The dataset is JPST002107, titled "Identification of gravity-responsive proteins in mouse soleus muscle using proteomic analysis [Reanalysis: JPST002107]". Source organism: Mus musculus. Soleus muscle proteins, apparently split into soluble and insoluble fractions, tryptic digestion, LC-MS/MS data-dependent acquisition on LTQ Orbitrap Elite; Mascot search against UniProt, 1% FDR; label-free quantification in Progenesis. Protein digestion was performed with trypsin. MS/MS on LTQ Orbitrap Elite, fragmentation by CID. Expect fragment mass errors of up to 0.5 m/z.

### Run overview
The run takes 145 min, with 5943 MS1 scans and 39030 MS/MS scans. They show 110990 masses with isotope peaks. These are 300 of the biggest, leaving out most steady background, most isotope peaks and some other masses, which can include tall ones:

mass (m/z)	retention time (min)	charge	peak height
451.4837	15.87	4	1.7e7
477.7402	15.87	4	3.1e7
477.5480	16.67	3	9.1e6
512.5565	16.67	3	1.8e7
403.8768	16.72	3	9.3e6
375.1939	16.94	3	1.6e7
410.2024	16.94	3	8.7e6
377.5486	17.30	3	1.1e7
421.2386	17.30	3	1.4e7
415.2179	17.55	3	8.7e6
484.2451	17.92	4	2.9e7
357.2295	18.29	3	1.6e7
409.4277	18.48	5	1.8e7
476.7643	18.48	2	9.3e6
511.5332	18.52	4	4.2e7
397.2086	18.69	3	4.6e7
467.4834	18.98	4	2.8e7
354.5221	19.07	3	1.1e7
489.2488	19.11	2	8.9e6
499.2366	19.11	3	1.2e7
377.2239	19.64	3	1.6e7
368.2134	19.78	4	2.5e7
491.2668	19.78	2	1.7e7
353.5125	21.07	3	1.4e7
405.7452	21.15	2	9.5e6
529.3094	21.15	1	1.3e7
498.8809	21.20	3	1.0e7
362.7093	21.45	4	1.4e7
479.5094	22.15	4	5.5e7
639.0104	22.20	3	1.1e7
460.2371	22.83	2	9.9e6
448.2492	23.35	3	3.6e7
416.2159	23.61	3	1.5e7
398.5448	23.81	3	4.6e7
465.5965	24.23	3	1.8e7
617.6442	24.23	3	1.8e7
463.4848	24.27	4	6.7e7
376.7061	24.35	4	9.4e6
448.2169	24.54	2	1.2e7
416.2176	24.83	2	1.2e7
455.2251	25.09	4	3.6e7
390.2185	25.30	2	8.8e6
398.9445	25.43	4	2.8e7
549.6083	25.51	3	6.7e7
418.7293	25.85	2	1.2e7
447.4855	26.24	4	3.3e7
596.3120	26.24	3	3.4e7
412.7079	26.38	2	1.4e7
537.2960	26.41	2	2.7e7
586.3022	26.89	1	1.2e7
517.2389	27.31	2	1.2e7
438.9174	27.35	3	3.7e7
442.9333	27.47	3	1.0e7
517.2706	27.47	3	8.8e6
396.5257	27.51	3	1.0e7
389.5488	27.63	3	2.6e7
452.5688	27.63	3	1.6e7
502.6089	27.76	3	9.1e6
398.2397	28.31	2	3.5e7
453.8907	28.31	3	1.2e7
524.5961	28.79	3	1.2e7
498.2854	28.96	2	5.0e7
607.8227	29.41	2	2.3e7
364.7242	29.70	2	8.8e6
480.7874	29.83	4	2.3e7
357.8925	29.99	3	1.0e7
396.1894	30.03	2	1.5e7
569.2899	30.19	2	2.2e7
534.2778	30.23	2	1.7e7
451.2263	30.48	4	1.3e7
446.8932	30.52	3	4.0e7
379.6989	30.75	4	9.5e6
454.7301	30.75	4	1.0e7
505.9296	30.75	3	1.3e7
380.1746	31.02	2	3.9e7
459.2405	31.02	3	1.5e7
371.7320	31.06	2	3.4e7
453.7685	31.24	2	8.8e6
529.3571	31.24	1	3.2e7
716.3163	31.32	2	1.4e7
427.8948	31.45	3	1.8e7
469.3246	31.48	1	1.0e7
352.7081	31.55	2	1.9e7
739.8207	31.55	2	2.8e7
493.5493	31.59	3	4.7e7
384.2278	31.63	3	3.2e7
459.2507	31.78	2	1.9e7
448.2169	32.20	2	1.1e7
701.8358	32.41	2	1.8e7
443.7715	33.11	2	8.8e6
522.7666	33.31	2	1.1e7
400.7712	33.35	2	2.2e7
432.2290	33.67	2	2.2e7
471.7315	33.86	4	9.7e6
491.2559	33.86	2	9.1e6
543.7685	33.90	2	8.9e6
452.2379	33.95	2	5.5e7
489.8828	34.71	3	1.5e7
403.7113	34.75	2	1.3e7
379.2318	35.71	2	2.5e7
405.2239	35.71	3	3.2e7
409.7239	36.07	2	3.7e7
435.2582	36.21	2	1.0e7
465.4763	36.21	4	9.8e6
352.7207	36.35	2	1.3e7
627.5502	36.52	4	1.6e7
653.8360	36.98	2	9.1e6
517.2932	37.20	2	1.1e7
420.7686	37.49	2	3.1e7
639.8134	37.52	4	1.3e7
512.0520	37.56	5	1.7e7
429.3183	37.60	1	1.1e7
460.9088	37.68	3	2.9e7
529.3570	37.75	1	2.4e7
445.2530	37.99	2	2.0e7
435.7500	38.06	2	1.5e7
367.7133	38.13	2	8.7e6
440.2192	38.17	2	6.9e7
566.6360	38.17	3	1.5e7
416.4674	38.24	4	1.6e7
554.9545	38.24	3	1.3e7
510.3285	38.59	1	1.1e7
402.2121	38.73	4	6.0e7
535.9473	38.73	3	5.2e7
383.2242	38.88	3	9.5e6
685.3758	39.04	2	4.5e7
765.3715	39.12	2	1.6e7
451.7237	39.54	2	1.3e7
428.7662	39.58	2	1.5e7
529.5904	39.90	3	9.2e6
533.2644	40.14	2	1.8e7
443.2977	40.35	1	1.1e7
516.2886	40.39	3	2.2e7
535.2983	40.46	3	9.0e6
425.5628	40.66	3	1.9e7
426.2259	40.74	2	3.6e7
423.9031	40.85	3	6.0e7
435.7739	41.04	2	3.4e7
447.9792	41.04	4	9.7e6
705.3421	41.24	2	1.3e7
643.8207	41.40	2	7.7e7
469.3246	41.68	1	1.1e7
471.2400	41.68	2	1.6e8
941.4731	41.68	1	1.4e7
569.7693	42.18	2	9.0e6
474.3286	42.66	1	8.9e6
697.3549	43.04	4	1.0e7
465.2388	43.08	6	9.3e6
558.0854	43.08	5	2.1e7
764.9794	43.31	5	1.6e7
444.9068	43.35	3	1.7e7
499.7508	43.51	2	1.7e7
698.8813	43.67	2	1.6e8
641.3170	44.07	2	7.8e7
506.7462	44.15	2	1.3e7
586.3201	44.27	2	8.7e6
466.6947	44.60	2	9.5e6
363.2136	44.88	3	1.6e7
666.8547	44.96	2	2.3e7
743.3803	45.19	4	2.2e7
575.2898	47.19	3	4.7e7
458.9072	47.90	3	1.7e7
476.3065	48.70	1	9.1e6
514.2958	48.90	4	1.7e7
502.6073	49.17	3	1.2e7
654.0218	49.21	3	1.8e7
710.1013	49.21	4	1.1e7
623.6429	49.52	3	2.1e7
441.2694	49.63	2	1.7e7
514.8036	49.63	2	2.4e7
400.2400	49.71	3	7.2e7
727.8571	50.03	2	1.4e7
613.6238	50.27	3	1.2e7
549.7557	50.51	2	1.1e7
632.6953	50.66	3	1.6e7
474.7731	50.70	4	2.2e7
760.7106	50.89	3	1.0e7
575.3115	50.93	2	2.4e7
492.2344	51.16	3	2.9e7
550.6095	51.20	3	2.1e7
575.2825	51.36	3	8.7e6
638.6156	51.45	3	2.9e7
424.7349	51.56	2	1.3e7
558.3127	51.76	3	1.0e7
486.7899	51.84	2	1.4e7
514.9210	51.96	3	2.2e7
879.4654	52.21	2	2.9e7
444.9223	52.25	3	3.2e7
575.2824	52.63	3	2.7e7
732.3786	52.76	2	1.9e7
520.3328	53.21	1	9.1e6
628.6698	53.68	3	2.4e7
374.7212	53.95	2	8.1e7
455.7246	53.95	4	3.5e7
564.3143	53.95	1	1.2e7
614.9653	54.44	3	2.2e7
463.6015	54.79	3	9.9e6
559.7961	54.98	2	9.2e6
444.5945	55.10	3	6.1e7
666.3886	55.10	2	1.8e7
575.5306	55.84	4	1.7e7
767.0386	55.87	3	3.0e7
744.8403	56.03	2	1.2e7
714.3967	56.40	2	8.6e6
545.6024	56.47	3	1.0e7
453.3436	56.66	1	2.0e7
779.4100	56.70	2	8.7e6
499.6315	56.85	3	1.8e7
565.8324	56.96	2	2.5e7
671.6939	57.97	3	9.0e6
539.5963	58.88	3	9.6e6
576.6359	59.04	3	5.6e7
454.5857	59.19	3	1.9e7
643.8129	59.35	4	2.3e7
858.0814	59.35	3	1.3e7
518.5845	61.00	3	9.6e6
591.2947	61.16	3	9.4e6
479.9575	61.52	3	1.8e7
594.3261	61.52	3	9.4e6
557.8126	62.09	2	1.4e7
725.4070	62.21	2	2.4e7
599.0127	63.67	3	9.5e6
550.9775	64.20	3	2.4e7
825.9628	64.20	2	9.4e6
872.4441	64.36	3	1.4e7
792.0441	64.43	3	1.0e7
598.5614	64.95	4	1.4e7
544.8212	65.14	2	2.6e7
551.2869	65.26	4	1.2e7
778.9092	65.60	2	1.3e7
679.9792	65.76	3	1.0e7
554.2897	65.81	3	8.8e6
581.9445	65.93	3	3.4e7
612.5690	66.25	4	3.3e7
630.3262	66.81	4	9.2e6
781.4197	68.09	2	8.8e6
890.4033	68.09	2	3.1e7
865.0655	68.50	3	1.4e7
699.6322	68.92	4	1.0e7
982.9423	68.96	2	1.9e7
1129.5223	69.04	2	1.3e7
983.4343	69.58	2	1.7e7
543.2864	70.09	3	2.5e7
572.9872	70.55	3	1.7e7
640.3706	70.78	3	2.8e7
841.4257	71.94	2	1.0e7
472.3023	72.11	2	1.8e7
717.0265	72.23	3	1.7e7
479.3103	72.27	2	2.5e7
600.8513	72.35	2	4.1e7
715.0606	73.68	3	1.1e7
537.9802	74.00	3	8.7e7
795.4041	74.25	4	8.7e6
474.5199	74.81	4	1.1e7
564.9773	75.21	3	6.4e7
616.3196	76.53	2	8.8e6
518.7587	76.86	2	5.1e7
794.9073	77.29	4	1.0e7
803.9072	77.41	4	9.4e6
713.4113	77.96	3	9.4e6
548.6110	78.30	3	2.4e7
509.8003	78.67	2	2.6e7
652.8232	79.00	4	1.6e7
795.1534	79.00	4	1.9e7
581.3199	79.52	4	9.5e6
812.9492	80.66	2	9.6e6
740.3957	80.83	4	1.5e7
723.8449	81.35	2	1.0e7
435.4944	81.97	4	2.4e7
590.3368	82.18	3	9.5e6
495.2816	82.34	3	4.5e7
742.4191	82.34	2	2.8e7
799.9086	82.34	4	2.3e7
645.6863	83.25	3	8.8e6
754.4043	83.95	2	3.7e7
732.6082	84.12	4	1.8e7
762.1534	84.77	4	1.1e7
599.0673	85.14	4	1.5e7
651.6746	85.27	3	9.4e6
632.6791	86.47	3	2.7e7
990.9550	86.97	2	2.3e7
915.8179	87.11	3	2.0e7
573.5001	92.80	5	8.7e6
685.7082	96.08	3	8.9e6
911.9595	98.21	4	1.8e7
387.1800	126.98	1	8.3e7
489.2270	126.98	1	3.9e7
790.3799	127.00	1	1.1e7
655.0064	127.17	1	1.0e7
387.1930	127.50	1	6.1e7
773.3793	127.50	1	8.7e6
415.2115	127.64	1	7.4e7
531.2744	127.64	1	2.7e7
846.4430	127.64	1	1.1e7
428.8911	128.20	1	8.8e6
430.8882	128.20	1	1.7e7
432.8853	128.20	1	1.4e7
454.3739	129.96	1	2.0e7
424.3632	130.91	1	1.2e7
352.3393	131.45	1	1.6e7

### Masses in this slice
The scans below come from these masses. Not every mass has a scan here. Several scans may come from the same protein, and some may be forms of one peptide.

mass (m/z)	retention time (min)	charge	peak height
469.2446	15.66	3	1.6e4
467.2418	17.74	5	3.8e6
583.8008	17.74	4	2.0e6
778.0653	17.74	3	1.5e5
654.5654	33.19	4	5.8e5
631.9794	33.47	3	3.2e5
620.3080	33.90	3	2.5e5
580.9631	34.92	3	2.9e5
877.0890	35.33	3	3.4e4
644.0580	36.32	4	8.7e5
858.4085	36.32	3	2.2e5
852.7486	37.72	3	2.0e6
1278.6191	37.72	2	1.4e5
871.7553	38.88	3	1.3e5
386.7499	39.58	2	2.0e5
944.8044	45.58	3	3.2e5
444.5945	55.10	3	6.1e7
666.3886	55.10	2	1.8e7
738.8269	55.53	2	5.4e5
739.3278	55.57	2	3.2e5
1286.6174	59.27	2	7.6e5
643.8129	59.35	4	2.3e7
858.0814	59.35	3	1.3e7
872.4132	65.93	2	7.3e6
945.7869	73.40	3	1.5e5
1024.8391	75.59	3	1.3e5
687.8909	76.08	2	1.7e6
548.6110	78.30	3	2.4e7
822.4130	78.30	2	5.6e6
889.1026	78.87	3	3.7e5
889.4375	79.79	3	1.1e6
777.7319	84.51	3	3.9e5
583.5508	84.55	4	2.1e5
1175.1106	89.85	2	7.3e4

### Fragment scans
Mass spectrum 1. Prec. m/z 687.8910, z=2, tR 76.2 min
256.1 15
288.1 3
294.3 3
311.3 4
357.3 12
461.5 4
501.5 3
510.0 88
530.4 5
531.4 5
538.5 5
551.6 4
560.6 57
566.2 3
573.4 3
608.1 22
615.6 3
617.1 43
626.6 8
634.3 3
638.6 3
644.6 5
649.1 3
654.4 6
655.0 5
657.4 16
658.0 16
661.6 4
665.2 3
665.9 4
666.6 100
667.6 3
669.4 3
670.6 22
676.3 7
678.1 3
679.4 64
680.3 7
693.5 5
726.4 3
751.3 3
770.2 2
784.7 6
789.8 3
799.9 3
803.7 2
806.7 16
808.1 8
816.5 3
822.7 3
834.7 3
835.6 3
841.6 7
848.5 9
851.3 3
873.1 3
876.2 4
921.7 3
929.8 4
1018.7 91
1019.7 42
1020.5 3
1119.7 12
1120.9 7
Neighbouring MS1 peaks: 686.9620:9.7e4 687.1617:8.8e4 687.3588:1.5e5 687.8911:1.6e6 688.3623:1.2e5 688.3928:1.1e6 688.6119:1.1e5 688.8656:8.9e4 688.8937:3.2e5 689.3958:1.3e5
Annotated peaks: 1018.7: y8; 510.0: y8^2; 679.4: precursor-H2O^2; 560.6: y9^2; 617.1: y10^2; 1019.7: y8 isotope; 608.1: y10-H2O^2; 806.7: y6; 256.1: b2; 1119.7: y9; 357.3: b3; 1120.9: y9 isotope; 654.4: a6; 693.5: y5; 530.4: y4; 921.7: y7
Likeliest peptide: (+43.01)-VLTPDLYNKLR [fair]
Protein: Creatine kinase M-type (Ckm, P07310), if the peptide is right

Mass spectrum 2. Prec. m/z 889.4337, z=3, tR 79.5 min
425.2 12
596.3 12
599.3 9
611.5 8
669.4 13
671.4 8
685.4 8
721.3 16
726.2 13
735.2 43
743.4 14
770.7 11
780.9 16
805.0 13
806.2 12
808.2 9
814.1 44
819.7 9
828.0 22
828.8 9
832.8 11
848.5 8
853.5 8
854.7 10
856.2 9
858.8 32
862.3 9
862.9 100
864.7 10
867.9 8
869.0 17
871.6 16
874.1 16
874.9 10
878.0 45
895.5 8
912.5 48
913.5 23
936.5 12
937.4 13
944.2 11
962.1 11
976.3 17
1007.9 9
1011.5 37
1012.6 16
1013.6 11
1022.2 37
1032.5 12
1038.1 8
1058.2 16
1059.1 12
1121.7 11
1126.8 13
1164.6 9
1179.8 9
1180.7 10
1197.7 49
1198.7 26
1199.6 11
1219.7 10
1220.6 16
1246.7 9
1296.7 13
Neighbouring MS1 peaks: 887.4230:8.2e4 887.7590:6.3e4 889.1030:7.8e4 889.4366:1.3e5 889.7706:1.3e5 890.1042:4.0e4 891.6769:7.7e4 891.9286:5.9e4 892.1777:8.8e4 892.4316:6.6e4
Annotated peaks: nothing assigned
Likeliest peptide: unassigned

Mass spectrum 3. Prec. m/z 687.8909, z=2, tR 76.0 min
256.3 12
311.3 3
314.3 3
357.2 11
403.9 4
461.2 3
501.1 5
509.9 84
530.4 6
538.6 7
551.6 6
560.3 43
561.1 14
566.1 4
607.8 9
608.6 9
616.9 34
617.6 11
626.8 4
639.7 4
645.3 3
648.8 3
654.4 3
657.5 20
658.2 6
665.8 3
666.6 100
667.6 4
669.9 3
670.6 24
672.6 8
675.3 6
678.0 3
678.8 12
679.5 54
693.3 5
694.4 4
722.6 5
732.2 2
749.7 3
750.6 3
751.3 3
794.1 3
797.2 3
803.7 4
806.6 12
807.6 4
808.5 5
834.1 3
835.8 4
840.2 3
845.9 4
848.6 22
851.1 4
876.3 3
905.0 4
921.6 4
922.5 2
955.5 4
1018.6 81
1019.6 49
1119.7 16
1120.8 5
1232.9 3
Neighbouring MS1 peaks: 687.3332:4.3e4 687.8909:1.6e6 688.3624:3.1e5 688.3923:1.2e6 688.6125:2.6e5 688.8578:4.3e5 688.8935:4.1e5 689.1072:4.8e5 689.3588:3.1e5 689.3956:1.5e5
Annotated peaks: 509.9: y8^2; 1018.6: y8; 1019.6: y8 isotope; 560.3: y9^2; 616.9: y10^2; 1119.7: y9; 678.8: precursor-H2O^2; 256.3: b2; 806.6: y6; 357.2: b3; 607.8: y10-H2O^2; 530.4: y4; 1120.8: y9 isotope; 807.6: y6 isotope; 403.9: y6^2; 921.6: y7; 654.4: a6; 1232.9: y10; 922.5: y7 isotope
Likeliest peptide: (+43.01)-VLTPDLYNKLR [fair]
Protein: Creatine kinase M-type (Ckm, P07310), if the peptide is right

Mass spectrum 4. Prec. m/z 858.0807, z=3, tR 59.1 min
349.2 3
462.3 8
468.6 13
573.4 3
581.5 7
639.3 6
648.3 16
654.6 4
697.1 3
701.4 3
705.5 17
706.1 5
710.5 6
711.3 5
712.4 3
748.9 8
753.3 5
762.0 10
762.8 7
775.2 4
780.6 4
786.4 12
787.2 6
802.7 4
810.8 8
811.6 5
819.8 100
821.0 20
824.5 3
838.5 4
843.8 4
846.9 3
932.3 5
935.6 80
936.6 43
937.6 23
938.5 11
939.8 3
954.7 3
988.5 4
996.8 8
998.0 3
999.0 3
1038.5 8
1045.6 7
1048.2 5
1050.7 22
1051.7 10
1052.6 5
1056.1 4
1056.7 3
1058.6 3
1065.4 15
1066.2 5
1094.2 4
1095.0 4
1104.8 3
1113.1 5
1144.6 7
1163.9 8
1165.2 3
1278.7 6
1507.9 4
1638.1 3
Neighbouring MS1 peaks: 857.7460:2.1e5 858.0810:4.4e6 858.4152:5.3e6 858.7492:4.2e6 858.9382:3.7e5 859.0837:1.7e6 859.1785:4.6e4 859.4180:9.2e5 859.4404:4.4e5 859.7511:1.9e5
Annotated peaks: 819.8: b15^2; 935.6: y8; 936.6: y8 isotope; 1050.7: y9; 705.5: b13^2; 648.3: b12^2; 1065.4: y19^2; 468.6: y8^2; 786.4: y21^3; 762.0: b14^2; 1051.7: y9 isotope; 462.3: y4; 810.8: b15-H2O^2; 996.8: y18^2; 1163.9: y10; 581.5: b5; 710.5: b6; 1278.7: y11; 932.3: y17^2; 838.5: y7; 1507.9: y14; 1104.8: b10-H2O; 824.5: b7; 349.2: y3
Likeliest peptide: TDLNHENLKGGDDLDPNYVLSSR [firm]
Protein: Creatine kinase M-type (Ckm, P07310)

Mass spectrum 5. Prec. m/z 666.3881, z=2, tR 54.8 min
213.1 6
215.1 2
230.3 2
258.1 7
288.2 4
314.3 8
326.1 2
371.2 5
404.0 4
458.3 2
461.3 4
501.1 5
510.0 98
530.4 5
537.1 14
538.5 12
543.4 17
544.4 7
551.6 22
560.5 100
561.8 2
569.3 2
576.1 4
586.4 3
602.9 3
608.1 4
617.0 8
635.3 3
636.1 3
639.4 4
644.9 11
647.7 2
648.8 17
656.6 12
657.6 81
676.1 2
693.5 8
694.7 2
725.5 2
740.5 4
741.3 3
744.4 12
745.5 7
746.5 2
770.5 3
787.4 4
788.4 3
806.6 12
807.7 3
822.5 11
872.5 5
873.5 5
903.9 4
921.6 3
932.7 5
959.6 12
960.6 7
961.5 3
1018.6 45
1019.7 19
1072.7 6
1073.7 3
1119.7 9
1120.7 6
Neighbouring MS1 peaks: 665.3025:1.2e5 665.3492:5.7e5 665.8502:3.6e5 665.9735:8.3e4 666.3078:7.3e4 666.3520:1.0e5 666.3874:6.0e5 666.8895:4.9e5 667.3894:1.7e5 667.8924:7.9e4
Annotated peaks: 560.5: y9^2; 510.0: y8^2; 657.6: precursor-H2O^2; 1018.6: y8; 551.6: y9-H2O^2; 1019.7: y8 isotope; 806.6: y6; 1119.7: y9; 314.3: b3; 617.0: y10^2; 693.5: y5; 1120.7: y9 isotope; 530.4: y4; 461.3: y7^2; 639.4: b6; 288.2: y2; 921.6: y7; 807.7: y6 isotope; 694.7: y5 isotope
Likeliest peptide: VLTPDLYNKLR [firm]
Protein: Creatine kinase M-type (Ckm, P07310)

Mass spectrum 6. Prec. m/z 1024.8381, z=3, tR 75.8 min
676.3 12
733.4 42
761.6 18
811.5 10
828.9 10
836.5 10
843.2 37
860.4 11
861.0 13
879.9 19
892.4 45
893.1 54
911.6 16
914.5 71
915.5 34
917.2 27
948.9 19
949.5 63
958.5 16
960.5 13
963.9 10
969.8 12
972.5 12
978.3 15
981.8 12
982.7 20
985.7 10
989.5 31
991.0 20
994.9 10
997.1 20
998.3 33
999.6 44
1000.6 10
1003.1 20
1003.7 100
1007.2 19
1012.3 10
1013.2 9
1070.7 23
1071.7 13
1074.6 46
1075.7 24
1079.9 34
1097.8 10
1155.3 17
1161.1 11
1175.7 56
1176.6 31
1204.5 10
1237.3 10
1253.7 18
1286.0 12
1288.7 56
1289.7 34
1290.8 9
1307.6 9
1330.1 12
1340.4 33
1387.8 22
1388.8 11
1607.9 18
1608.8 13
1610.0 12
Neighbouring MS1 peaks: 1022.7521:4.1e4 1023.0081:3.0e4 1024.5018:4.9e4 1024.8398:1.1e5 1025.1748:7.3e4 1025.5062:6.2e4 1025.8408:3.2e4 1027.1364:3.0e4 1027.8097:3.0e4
Annotated peaks: 914.5: y9; 1175.7: y11; 1288.7: y12; 1074.6: y10; 892.4: b15^2; 999.6: b17^2; 843.2: b14^2; 1079.9: b18^2; 1289.7: y12 isotope; 915.5: y9 isotope; 1176.6: y11 isotope; 1075.7: y10 isotope; 1070.7: b18-H2O^2; 1387.8: y13; 948.9: b16^2; 761.6: b13^2; 1607.9: y15; 958.5: y25^3; 861.0: y16^2; 1608.8: y15 isotope; 676.3: b11^2; 1388.8: y13 isotope
Likeliest peptide: KAGHPFM(+15.99)WNEHLGYVLTC(+57.02)PSNLGTGLR selected as M+1 [fair]; KAGHPFM(+15.99)WN(+0.98)EHLGYVLTC(+57.02)PSNLGTGLR [speculative]
A deamidated peptide is hard to tell from a heavier isotope of the unmodified one.
Protein: Creatine kinase M-type (Ckm, P07310)

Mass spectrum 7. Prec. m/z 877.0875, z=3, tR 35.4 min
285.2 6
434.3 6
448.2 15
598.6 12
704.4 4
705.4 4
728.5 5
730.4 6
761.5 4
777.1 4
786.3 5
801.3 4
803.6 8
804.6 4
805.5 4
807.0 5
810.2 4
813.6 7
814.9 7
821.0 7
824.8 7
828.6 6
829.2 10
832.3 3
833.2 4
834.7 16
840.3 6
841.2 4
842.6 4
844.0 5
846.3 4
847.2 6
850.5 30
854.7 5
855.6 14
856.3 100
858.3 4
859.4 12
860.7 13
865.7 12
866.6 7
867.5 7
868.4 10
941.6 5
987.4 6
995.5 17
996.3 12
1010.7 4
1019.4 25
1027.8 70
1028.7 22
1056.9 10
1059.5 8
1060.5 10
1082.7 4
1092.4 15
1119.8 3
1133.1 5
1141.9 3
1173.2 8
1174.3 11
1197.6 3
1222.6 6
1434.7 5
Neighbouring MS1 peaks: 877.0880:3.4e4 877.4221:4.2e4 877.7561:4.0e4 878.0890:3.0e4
Annotated peaks: 1027.8: y17^2; 850.5: y14^2; 995.5: y8; 448.2: b3; 598.6: y10^2; 1059.5: b8; 1173.2: y19^2; 434.3: y7^2; 730.4: y6; 1222.6: b9; 285.2: b2; 1133.1: b18^2; 1434.7: b11; 704.4: y12^2; 801.3: b6
Likeliest peptide: (+57.02)-LNYKPQEEYPDLSKHNNHM(+15.99)AK [fair]
Protein: Creatine kinase M-type (Ckm, P07310), if the peptide is right

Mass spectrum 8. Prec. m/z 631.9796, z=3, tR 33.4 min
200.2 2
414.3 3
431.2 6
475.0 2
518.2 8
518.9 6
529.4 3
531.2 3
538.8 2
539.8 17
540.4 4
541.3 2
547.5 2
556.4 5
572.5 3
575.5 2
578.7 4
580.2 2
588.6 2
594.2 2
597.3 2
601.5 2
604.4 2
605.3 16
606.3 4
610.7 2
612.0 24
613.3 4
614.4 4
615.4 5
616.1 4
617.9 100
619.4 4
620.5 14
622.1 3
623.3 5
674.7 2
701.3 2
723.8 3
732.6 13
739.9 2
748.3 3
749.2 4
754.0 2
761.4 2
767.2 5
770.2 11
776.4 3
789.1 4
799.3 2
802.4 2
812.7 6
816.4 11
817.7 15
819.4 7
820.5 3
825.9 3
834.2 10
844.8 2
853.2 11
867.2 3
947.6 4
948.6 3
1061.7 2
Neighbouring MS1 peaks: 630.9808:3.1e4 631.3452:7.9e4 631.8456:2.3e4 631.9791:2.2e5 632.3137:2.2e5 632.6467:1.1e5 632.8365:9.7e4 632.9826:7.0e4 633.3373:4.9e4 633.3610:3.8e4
Annotated peaks: nothing assigned
Likeliest peptide: unassigned

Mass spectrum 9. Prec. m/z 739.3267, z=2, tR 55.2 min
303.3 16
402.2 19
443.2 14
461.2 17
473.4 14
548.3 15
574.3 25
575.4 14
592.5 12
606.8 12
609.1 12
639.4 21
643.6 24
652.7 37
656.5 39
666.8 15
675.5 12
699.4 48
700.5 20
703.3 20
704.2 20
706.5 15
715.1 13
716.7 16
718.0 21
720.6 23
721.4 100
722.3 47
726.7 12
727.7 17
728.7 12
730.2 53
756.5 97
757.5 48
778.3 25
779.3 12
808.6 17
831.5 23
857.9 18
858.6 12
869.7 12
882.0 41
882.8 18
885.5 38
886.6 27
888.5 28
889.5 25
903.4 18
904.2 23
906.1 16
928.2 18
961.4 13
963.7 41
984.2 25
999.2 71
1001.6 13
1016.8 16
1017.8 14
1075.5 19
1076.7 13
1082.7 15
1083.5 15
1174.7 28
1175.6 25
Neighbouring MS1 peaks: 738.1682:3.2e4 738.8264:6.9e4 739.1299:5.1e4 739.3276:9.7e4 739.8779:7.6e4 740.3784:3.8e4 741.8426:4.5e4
Annotated peaks: 756.5: y7; 730.2: precursor-H2O^2; 699.4: y6; 757.5: y7 isotope; 885.5: y8; 652.7: y12^2; 1174.7: y11; 886.6: y8 isotope; 700.5: y6 isotope; 402.2: y3; 303.3: y2; 473.4: y4
Likeliest peptide: (+43.01)-MEGTMEGPEAVQR [fair]
Protein: Ankyrin repeat domain-containing protein 2 (Ankrd2, A0A494B9J0), if the peptide is right

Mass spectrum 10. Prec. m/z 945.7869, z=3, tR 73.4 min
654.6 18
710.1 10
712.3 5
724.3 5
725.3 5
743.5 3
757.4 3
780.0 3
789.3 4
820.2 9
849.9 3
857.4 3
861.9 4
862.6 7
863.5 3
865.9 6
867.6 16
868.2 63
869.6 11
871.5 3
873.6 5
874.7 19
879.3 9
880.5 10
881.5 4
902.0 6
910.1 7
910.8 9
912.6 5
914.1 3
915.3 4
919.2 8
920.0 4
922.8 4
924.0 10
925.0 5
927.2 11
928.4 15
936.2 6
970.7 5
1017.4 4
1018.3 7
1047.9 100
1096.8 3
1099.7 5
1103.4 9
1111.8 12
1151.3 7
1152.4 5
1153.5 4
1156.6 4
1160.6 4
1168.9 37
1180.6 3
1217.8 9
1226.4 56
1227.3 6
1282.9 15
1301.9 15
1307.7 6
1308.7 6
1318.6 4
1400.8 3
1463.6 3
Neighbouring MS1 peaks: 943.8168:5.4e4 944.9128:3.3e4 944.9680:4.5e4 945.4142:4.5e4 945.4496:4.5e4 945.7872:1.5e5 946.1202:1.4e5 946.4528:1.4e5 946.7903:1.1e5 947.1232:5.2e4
Annotated peaks: 1047.9: y19^2; 1226.4: y22^2; 1168.9: y21^2; 654.6: y12^2; 1282.9: y23^2; 1111.8: y20^2; 869.6: y16^2; 880.5: y8; 710.1: y13-H2O^2; 879.3: y24^3; 820.2: y15^2; 1307.7: y12; 724.3: b7-H2O; 712.3: y6; 881.5: y8 isotope; 914.1: b17^2
Likeliest peptide: EAALNN(+0.98)QPMQVMAEPSNEPAPALFHK [speculative]; EAALN(+0.98)NQPMQVMAEPSNEPAPALFHK [speculative]; EAALNNQ(+0.98)PMQVMAEPSNEPAPALFHK [speculative]
Same sequence; the site is what is uncertain.
Protein: Histone-lysine N-methyltransferase Smyd1 (Smyd1, P97443), if the peptide is right

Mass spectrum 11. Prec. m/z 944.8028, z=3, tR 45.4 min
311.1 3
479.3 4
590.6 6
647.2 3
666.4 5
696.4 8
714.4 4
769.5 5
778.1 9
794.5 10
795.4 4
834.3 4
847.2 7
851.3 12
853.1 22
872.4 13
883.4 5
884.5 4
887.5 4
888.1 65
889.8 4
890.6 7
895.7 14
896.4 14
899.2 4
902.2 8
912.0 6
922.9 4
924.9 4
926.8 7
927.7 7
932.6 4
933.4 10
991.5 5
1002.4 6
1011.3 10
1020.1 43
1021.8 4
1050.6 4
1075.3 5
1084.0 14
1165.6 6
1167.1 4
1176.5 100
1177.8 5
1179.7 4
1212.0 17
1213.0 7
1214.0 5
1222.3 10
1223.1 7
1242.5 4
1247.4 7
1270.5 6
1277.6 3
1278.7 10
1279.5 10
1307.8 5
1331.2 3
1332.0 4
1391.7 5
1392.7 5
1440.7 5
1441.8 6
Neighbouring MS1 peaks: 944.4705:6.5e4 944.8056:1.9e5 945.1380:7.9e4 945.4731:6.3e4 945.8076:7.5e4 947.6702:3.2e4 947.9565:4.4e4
Annotated peaks: 853.1: y21^3; 895.7: y22^3 or b22^3; 872.4: b21^3; 851.3: y7; 794.5: b6; 1278.7: y21^2; 1011.3: y17-NH3^2; 1222.3: y20^2; 778.1: y13^2; 666.4: b5; 1307.8: b21^2; 1391.7: y12; 1392.7: y12 isotope; 1440.7: b11; 883.4: b14^2; 1179.7: y10; 714.4: y6; 795.4: b6 isotope
Likeliest peptide: FKLNYKPQEEYPDLSKHNNHMAK selected as M+1 [fair]; FKLNYKPQ(+0.98)EEYPDLSKHNNHMAK [speculative]
A deamidated peptide is hard to tell from a heavier isotope of the unmodified one.
Protein: Creatine kinase M-type (Ckm, P07310), if the peptide is right

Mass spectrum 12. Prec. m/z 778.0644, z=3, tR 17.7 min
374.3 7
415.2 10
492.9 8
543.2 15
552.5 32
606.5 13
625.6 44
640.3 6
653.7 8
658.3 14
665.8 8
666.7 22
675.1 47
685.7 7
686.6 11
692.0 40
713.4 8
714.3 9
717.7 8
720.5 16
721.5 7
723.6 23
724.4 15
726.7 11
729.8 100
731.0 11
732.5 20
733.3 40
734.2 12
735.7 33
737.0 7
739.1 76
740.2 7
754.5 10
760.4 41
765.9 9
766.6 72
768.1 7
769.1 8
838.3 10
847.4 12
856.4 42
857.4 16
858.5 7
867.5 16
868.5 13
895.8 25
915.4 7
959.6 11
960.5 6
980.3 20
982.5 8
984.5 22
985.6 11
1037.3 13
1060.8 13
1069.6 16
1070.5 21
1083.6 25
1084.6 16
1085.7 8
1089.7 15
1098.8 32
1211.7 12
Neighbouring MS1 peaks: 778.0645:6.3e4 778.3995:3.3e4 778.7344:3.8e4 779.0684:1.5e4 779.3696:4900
Annotated peaks: 729.8: b19^3 or y12-H2O^2; 739.1: y12^2; 675.1: y11^2; 625.6: b11^2; 856.4: b8; 692.0: b18^3; 733.3: b13^2; 552.5: b10-H2O^2; 895.8: y15^2; 1083.6: y9; 984.5: b9; 980.3: b17^2; 857.4: b8 isotope; 1084.6: y9 isotope; 867.5: y7; 1069.6: y18^2; 543.2: b5; 606.5: y10^2; 1037.3: b18^2; 1211.7: y10; 847.4: y14^2 or b15^2; 985.6: b9 isotope; 959.6: y16^2; 754.5: y6; 415.2: b4; 713.4: a7 or y18^3; 982.5: y8; 665.8: y11-H2O^2; 374.3: y3; 915.4: b16^2
Likeliest peptide: HGGYKPTDKHKTDLNHENLK [firm]
Protein: Creatine kinase M-type (Ckm, P07310)

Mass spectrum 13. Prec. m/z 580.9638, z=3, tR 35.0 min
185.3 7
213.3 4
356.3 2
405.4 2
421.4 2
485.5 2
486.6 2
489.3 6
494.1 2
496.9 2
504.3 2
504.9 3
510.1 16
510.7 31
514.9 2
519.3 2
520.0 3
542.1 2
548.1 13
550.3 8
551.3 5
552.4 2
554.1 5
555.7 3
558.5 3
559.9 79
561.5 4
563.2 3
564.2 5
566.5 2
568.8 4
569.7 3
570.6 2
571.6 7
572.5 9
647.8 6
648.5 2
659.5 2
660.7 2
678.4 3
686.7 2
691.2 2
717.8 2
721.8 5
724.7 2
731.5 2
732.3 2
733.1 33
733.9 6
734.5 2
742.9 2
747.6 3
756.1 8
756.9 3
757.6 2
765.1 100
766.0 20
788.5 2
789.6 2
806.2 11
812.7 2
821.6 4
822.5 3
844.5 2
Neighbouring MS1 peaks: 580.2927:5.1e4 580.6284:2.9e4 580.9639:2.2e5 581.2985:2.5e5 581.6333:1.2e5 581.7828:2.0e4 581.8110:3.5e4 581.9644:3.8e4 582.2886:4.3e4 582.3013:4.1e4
Annotated peaks: 765.1: y13^2; 510.1: y9-H2O^2 or y13^3; 548.1: y14^3; 550.3: y4; 756.1: y13-H2O^2; 185.3: a2; 647.8: y11^2; 213.3: b2; 821.6: y14^2; 678.4: y5; 421.4: y3
Likeliest peptide: VISM(+15.99)EKGGNMKEVFR [firm]
Protein: Creatine kinase M-type (Ckm, P07310)

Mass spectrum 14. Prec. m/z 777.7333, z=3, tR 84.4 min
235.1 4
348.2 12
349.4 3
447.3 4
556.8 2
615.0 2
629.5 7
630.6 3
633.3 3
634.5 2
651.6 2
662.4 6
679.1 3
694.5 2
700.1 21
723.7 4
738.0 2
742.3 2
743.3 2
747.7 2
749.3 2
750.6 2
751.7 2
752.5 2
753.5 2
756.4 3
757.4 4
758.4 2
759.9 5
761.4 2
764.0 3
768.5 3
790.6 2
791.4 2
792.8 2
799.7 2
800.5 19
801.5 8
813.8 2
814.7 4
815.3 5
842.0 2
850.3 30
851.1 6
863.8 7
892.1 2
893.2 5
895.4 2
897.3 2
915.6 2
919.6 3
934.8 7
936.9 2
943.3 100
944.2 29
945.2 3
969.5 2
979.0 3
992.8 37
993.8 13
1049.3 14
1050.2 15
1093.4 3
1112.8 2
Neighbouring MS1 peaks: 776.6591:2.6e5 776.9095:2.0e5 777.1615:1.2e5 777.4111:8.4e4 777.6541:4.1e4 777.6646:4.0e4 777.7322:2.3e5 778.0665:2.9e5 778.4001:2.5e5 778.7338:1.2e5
Annotated peaks: 943.3: y15^2; 992.8: y16^2; 850.3: y14^2; 700.1: y17^3; 800.5: y13^2; 1049.3: y17^2; 348.2: b3; 235.1: b2; 447.3: b4; 633.3: b5; 919.6: b15^2; 556.8: y9^2
Likeliest peptide: SFLVWVNEEDHLRVISMEK [firm]
Protein: Creatine kinase M-type (Ckm, P07310)

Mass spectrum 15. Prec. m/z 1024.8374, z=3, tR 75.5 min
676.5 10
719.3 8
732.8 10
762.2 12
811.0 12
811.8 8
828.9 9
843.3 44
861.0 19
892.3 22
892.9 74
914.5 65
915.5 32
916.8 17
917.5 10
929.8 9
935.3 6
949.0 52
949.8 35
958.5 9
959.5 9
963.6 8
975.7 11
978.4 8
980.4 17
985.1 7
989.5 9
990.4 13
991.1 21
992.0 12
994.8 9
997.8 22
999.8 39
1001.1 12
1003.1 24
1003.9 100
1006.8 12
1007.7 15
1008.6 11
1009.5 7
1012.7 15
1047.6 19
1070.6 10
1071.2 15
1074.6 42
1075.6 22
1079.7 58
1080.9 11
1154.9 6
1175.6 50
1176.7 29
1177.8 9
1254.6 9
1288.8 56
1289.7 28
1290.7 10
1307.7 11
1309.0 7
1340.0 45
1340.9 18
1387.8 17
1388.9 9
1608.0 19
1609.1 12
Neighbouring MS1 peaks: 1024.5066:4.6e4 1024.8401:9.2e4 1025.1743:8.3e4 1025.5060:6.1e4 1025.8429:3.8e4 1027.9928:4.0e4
Annotated peaks: 892.9: b15^2; 914.5: y9; 1079.7: b18^2; 1288.8: y12; 949.0: b16^2; 1175.6: y11; 1340.0: y23^2; 843.3: b14^2; 1074.6: y10; 999.8: b17^2; 915.5: y9 isotope; 1176.7: y11 isotope; 1289.7: y12 isotope; 1075.6: y10 isotope; 1608.0: y15; 861.0: y16^2; 1387.8: y13; 1609.1: y15 isotope; 1070.6: b18-H2O^2; 676.5: b11^2; 929.8: y17^2; 1388.9: y13 isotope; 958.5: y25^3; 985.1: y18-H2O^2
Likeliest peptide: KAGHPFM(+15.99)WNEHLGYVLTC(+57.02)PSNLGTGLR selected as M+1 [fair]; KAGHPFM(+15.99)WN(+0.98)EHLGYVLTC(+57.02)PSNLGTGLR [speculative]
Protein: Creatine kinase M-type (Ckm, P07310)

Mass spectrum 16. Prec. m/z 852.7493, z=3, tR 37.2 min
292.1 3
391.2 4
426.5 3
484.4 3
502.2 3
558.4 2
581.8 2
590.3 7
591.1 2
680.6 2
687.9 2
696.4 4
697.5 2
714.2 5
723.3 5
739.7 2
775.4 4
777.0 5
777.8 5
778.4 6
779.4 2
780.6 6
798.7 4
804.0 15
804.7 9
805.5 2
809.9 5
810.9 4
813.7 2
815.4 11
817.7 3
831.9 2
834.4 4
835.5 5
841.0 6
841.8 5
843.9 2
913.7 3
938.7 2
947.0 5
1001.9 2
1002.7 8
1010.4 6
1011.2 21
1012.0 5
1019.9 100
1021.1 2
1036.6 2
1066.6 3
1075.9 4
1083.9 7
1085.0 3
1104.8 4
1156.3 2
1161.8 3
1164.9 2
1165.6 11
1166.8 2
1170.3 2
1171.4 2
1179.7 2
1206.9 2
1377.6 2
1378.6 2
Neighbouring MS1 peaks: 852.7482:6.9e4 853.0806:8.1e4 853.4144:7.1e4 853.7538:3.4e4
Annotated peaks: 1019.9: y17^2; 804.0: b20^3; 1165.6: b9; 815.4: y20^3; 1002.7: b8; 590.3: y10^2; 1083.9: y18^2; 1104.8: b18^2; 391.2: b3; 1066.6: y9; 1378.6: b11 isotope; 1377.6: b11; 1179.7: y10; 1166.8: b9 isotope; 1170.3: b19^2
Likeliest peptide: LNYKPQEEYPDLSKHNNHMAK [firm]
Protein: Creatine kinase M-type (Ckm, P07310)

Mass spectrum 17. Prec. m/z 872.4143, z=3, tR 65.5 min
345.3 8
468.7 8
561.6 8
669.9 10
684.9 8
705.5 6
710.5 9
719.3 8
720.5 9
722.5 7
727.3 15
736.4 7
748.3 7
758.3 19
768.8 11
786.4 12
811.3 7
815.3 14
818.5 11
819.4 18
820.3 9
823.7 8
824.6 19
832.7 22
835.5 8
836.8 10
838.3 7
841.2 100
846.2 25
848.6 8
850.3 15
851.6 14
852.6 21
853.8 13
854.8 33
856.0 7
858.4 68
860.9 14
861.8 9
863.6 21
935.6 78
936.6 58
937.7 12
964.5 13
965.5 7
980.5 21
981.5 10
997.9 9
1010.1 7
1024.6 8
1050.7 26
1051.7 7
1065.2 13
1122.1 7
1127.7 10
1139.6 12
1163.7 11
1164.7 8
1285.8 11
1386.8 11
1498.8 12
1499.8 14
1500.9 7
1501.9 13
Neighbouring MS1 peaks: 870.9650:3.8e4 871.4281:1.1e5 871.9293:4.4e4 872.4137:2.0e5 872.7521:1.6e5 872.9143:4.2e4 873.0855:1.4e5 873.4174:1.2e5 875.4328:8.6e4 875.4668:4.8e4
Annotated peaks: 841.2: b15^2; 935.6: y8; 936.6: y8 isotope; 1050.7: y9; 980.5: b8; 824.6: y22^3; 727.3: b13^2; 1065.2: y19^2; 786.4: y21^3; 818.5: y15^2; 1163.7: y10; 981.5: b8 isotope; 710.5: y19^3; 345.3: a3; 561.6: y5; 1164.7: y10 isotope; 1122.1: y20^2; 1051.7: y9 isotope; 838.3: y7; 736.4: b6-NH3
Likeliest peptide: (+43.01)-TDLNHENLKGGDDLDPNYVLSSR [speculative]
Protein: Creatine kinase M-type (Ckm, P07310), if the peptide is right

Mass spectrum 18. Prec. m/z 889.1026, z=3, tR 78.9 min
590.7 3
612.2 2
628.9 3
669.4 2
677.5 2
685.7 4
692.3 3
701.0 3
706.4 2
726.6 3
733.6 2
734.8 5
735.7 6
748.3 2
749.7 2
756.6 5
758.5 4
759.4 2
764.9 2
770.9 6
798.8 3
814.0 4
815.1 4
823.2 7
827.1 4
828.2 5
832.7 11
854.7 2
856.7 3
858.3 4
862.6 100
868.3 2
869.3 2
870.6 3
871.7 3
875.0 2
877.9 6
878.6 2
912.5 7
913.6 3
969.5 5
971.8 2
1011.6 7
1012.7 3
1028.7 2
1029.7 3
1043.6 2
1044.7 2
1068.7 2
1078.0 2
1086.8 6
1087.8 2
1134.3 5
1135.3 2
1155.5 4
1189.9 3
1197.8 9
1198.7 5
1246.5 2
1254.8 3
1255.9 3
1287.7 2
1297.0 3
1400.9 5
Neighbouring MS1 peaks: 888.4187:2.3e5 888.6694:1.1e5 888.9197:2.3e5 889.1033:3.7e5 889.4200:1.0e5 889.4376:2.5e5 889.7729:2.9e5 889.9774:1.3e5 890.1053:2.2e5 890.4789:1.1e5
Annotated peaks: 832.7: y19^3; 1197.8: y9; 912.5: y7; 1011.6: y8; 1198.7: y9 isotope; 1029.7: y16^2; 1012.7: y8 isotope; 913.6: y7 isotope; 669.4: y5
Likeliest peptide: GIWHNDNK(+57.02)SFLVWVNEEDHLR [tentative]
Protein: Creatine kinase M-type (Ckm, P07310), if the peptide is right

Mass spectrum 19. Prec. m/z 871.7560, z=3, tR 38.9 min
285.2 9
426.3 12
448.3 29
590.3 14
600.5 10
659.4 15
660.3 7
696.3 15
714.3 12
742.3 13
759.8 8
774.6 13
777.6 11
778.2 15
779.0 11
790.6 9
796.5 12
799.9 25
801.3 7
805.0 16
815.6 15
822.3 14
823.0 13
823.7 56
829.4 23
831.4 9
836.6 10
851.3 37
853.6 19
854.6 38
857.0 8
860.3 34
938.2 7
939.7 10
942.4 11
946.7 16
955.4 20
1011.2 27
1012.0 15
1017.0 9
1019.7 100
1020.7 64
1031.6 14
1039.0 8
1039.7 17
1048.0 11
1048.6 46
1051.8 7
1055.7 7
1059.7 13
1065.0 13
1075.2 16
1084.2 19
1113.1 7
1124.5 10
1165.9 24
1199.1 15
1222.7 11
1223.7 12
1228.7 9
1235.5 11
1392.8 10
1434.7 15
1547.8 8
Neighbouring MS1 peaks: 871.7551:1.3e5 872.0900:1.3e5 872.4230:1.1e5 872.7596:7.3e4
Compared with scan 16, this peptide measures about 57.02 Da heavier. The peaks in common include scan 16's y10^2 and y17^2. Moved by the same mass: that scan's b3 to 448.3, b8 to 1059.7, b9 to 1222.7, b11 to 1434.7.
Annotated peaks: 1019.7: y17^2; 1048.6: y9-H2O; 851.3: y7; 448.3: b3; 1434.7: b11; 778.2: y13^2; 696.3: y12^2 or y6-H2O; 1031.6: a8; 590.3: y10^2; 1065.0: b17^2; 774.6: b12^2; 1059.7: b8; 426.3: y7^2 or y11-H2O^3; 714.3: y6; 1222.7: b9; 600.5: y5; 285.2: b2; 1547.8: b12; 1055.7: b17-H2O^2; 801.3: b6
Likeliest peptide: (+57.02)-LNYKPQEEYPDLSKHNNHMAK [fair]
Protein: Creatine kinase M-type (Ckm, P07310), if the peptide is right

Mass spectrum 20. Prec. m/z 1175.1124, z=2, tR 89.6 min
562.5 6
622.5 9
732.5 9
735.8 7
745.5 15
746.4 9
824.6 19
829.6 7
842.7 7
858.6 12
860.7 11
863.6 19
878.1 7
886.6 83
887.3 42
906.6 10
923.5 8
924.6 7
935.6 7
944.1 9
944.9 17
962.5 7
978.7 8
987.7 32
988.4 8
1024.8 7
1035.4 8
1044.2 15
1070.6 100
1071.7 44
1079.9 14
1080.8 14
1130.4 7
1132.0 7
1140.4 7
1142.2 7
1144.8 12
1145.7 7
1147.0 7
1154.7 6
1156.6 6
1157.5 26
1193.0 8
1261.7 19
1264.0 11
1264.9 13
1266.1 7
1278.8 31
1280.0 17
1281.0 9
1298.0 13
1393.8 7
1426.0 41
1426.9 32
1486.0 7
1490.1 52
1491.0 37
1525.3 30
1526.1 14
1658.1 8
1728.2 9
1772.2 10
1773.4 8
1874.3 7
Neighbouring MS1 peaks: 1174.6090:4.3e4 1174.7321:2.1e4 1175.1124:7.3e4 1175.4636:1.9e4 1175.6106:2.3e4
Annotated peaks: nothing assigned
Likeliest peptide: none found

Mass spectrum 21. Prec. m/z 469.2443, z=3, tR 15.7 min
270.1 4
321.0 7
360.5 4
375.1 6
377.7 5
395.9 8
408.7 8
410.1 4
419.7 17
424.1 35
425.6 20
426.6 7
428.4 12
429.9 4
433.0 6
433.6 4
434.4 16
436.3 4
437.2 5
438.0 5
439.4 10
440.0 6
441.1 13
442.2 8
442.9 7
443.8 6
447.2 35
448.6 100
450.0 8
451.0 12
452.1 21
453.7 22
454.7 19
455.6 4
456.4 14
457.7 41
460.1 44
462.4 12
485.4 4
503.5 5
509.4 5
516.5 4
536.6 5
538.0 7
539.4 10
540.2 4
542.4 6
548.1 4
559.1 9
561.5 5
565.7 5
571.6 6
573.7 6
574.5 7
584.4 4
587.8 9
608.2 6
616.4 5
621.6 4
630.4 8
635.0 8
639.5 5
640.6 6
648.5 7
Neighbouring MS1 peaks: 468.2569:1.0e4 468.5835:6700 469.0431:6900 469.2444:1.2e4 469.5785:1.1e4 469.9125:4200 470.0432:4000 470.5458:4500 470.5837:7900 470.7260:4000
Annotated peaks: 424.1: b3; 434.4: y7^2; 539.4: b4; 630.4: b10^2; 540.2: b4 isotope
Likeliest peptide: (+57.02)-HKTDLNHENLK [speculative]; HK(+57.02)TDLNHENLK [speculative]; H(+57.02)KTDLNHENLK [speculative]
Same sequence; the site is what is uncertain.
Protein: Creatine kinase M-type (Ckm, P07310), if the peptide is right

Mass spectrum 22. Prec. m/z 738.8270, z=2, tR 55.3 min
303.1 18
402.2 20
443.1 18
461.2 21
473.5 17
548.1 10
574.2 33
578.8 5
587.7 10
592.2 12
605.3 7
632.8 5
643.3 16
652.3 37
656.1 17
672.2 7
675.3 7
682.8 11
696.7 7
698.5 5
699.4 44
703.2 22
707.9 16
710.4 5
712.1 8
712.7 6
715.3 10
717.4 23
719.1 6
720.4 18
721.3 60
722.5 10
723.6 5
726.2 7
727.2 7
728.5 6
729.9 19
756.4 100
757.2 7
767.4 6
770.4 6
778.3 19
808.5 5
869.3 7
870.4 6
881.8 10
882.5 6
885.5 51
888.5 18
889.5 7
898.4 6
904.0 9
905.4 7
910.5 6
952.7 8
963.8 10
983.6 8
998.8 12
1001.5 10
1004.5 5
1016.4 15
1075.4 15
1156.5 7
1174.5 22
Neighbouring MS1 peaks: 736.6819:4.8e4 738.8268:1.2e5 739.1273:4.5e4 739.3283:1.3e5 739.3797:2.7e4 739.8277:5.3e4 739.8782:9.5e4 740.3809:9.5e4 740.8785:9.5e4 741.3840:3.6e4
Annotated peaks: 756.4: y7; 721.3: b6; 885.5: y8; 699.4: y6; 652.3: y12^2; 574.2: b5-H2O; 1174.5: b11 or y11; 703.2: b6-H2O; 461.2: b4; 402.2: y3; 778.3: b7; 729.9: precursor-H2O^2; 443.1: b4-H2O; 303.1: b2 or y2; 1016.4: y9; 1075.4: b10; 592.2: b5; 587.7: y11^2; 757.2: y7 isotope; 1004.5: b9
Likeliest peptide: (+42.01)-MEGTMEGPEAVQR [firm]
Protein: Ankyrin repeat domain-containing protein 2 (Ankrd2, A0A494B9J0)

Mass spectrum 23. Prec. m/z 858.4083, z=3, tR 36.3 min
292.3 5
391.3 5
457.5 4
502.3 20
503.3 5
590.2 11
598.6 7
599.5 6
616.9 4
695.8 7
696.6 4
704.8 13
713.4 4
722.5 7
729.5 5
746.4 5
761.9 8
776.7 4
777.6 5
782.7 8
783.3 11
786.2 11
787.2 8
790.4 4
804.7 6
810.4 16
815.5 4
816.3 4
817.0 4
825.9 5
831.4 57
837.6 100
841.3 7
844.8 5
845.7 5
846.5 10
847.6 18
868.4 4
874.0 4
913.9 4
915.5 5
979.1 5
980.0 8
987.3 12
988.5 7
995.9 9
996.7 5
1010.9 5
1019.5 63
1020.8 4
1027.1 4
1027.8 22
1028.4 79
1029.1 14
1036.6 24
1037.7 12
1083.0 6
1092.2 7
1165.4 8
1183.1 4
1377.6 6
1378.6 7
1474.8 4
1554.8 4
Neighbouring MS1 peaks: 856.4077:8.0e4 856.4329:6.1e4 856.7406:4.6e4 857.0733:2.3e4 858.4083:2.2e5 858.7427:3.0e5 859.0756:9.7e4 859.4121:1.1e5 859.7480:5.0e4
Against scan 16, this peptide measures about 16.98 Da heavier. The peaks in common include that scan's b3, b9 and b11. Shifted by that mass, divided by the ion's charge: scan 16's y17^2 to 1028.4, y18^2 to 1092.2.
Annotated peaks: 1028.4: y17^2; 1036.6: b17^2; 502.3: y4; 704.8: y12^2; 786.2: b19^3 or y13^2; 590.2: y10-H2O^2 or y10-NH3^2; 1165.4: b9; 1092.2: y18^2; 1377.6: b11; 915.5: y15^2; 391.3: b3; 503.3: y4 isotope; 979.1: b16^2; 868.4: y7
Likeliest peptide: LNYKPQEEYPDLSKHNN(+0.98)HM(+15.99)AK [good]; LNYKPQEEYPDLSKHN(+0.98)NHM(+15.99)AK [speculative]
Same sequence; the site is what is uncertain.
Protein: Creatine kinase M-type (Ckm, P07310)

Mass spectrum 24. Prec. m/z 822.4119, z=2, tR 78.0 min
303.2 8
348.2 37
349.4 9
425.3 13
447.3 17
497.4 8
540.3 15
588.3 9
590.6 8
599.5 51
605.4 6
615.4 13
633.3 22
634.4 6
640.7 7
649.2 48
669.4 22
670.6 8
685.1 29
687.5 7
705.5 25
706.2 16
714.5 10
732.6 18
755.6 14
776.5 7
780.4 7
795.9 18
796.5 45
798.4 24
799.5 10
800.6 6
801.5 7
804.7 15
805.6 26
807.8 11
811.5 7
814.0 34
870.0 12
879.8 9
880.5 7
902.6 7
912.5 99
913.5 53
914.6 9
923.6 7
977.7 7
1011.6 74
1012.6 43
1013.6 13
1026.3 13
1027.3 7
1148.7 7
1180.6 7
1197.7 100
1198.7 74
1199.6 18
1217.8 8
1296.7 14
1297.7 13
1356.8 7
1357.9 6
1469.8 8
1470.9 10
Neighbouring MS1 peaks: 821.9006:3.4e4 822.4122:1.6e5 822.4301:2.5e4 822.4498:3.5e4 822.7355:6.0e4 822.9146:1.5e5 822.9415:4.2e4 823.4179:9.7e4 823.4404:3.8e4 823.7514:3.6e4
Relative to scan 14, the neutral mass is about 687.37 Da lighter. Recurring here: scan 14's b3, b4 and b5. Moved by the same mass, divided by the ion's charge: scan 14's y15^2 to 599.5 (y9^2 here), y16^2 to 649.2 (y10^2 here), y17^2 to 705.5 (y11^2 here).
Annotated peaks: 1197.7: y9; 912.5: y7; 1011.6: y8; 1198.7: y9 isotope; 913.5: y7 isotope; 599.5: y9^2; 649.2: y10^2; 1012.6: y8 isotope; 348.2: b3; 705.5: y11^2; 798.4: y6; 633.3: b5; 669.4: y5; 732.6: b6; 447.3: b4; 540.3: y4; 1296.7: y10; 615.4: b5-H2O; 425.3: y3; 1297.7: y10 isotope; 714.5: b6-H2O; 799.5: y6 isotope; 497.4: y8-H2O^2; 1469.8: b12; 1356.8: b11; 1180.6: y9-NH3; 780.4: y6-H2O; 1357.9: b11 isotope; 634.4: b5 isotope; 605.4: a5
Likeliest peptide: SFLVWVNEEDHLR [firm]
Protein: Creatine kinase M-type (Ckm, P07310)

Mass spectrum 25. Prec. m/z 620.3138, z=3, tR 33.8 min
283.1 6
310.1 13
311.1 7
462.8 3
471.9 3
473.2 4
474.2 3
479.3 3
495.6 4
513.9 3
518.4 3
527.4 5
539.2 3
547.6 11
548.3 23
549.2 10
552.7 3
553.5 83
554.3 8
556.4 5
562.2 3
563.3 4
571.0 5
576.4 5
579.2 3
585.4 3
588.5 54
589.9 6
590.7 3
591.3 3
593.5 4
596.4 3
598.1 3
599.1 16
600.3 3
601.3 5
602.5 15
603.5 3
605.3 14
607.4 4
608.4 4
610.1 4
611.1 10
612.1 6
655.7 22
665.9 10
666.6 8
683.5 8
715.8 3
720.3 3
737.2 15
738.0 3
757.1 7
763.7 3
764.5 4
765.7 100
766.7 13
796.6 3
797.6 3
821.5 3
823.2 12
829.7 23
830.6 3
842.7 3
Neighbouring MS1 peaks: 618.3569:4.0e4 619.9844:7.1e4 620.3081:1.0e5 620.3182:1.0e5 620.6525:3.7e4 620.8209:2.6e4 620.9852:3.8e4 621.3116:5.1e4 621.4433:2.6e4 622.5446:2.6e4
Annotated peaks: nothing assigned
Likeliest peptide: unknown

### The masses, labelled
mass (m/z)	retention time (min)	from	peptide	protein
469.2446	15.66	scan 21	(+57.02)-HKTDLNHENLK (only a guess)	Ckm, if the peptide is right
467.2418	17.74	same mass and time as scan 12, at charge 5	HGGYKPTDKHKTDLNHENLK	Ckm
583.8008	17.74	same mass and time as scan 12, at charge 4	HGGYKPTDKHKTDLNHENLK	Ckm
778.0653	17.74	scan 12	HGGYKPTDKHKTDLNHENLK	Ckm
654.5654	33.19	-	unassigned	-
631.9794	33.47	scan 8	unassigned	-
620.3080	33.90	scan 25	unassigned	-
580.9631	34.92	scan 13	VISM(+15.99)EKGGNMKEVFR	Ckm
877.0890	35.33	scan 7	(+57.02)-LNYKPQEEYPDLSKHNNHM(+15.99)AK (uncertain)	Ckm, if the peptide is right
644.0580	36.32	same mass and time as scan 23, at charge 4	LNYKPQEEYPDLSKHNN(+0.98)HM(+15.99)AK (site uncertain)	Ckm
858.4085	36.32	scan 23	LNYKPQEEYPDLSKHNN(+0.98)HM(+15.99)AK (site uncertain)	Ckm
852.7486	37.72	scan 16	LNYKPQEEYPDLSKHNNHMAK	Ckm
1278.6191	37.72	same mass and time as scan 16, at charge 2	LNYKPQEEYPDLSKHNNHMAK	Ckm
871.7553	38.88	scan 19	(+57.02)-LNYKPQEEYPDLSKHNNHMAK (uncertain)	Ckm, if the peptide is right
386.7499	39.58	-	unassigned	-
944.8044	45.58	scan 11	FKLNYKPQEEYPDLSKHNNHMAK selected as M+1 (uncertain)	Ckm, if the peptide is right
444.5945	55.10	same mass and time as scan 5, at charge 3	VLTPDLYNKLR	Ckm
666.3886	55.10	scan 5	VLTPDLYNKLR	Ckm
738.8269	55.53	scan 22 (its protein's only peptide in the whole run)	(+42.01)-MEGTMEGPEAVQR	Ankrd2 (rests on one peptide)
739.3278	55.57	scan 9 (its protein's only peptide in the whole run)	(+43.01)-MEGTMEGPEAVQR (uncertain)	Ankrd2, if the peptide is right (rests on one peptide)
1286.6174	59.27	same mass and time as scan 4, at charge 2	TDLNHENLKGGDDLDPNYVLSSR	Ckm
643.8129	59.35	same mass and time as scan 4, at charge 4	TDLNHENLKGGDDLDPNYVLSSR	Ckm
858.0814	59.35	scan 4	TDLNHENLKGGDDLDPNYVLSSR	Ckm
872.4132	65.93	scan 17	(+43.01)-TDLNHENLKGGDDLDPNYVLSSR (only a guess)	Ckm, if the peptide is right
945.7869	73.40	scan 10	EAALNN(+0.98)QPMQVMAEPSNEPAPALFHK (only a guess)	Smyd1, if the peptide is right
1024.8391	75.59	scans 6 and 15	KAGHPFM(+15.99)WNEHLGYVLTC(+57.02)PSNLGTGLR selected as M+1 (uncertain)	Ckm
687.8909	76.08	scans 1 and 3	(+43.01)-VLTPDLYNKLR (uncertain)	Ckm, if the peptide is right
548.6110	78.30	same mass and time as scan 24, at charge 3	SFLVWVNEEDHLR	Ckm
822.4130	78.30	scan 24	SFLVWVNEEDHLR	Ckm
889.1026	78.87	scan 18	GIWHNDNK(+57.02)SFLVWVNEEDHLR (uncertain)	Ckm, if the peptide is right
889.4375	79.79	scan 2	unassigned	-
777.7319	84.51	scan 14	SFLVWVNEEDHLRVISMEK	Ckm
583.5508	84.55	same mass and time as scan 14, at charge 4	SFLVWVNEEDHLRVISMEK	Ckm
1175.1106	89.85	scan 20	unassigned	-

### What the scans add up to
- Scans 4, 5, 6, 12, 13, 14, 15, 16, 23 and 24: 8 peptides of Creatine kinase M-type (Ckm, P07310). These scans cover residues 12-43, 97-130, 224-251 and 266-292 of its 381 residues. Scans 1, 3, 7, 11, 17, 18, 19 and 21 may belong here too.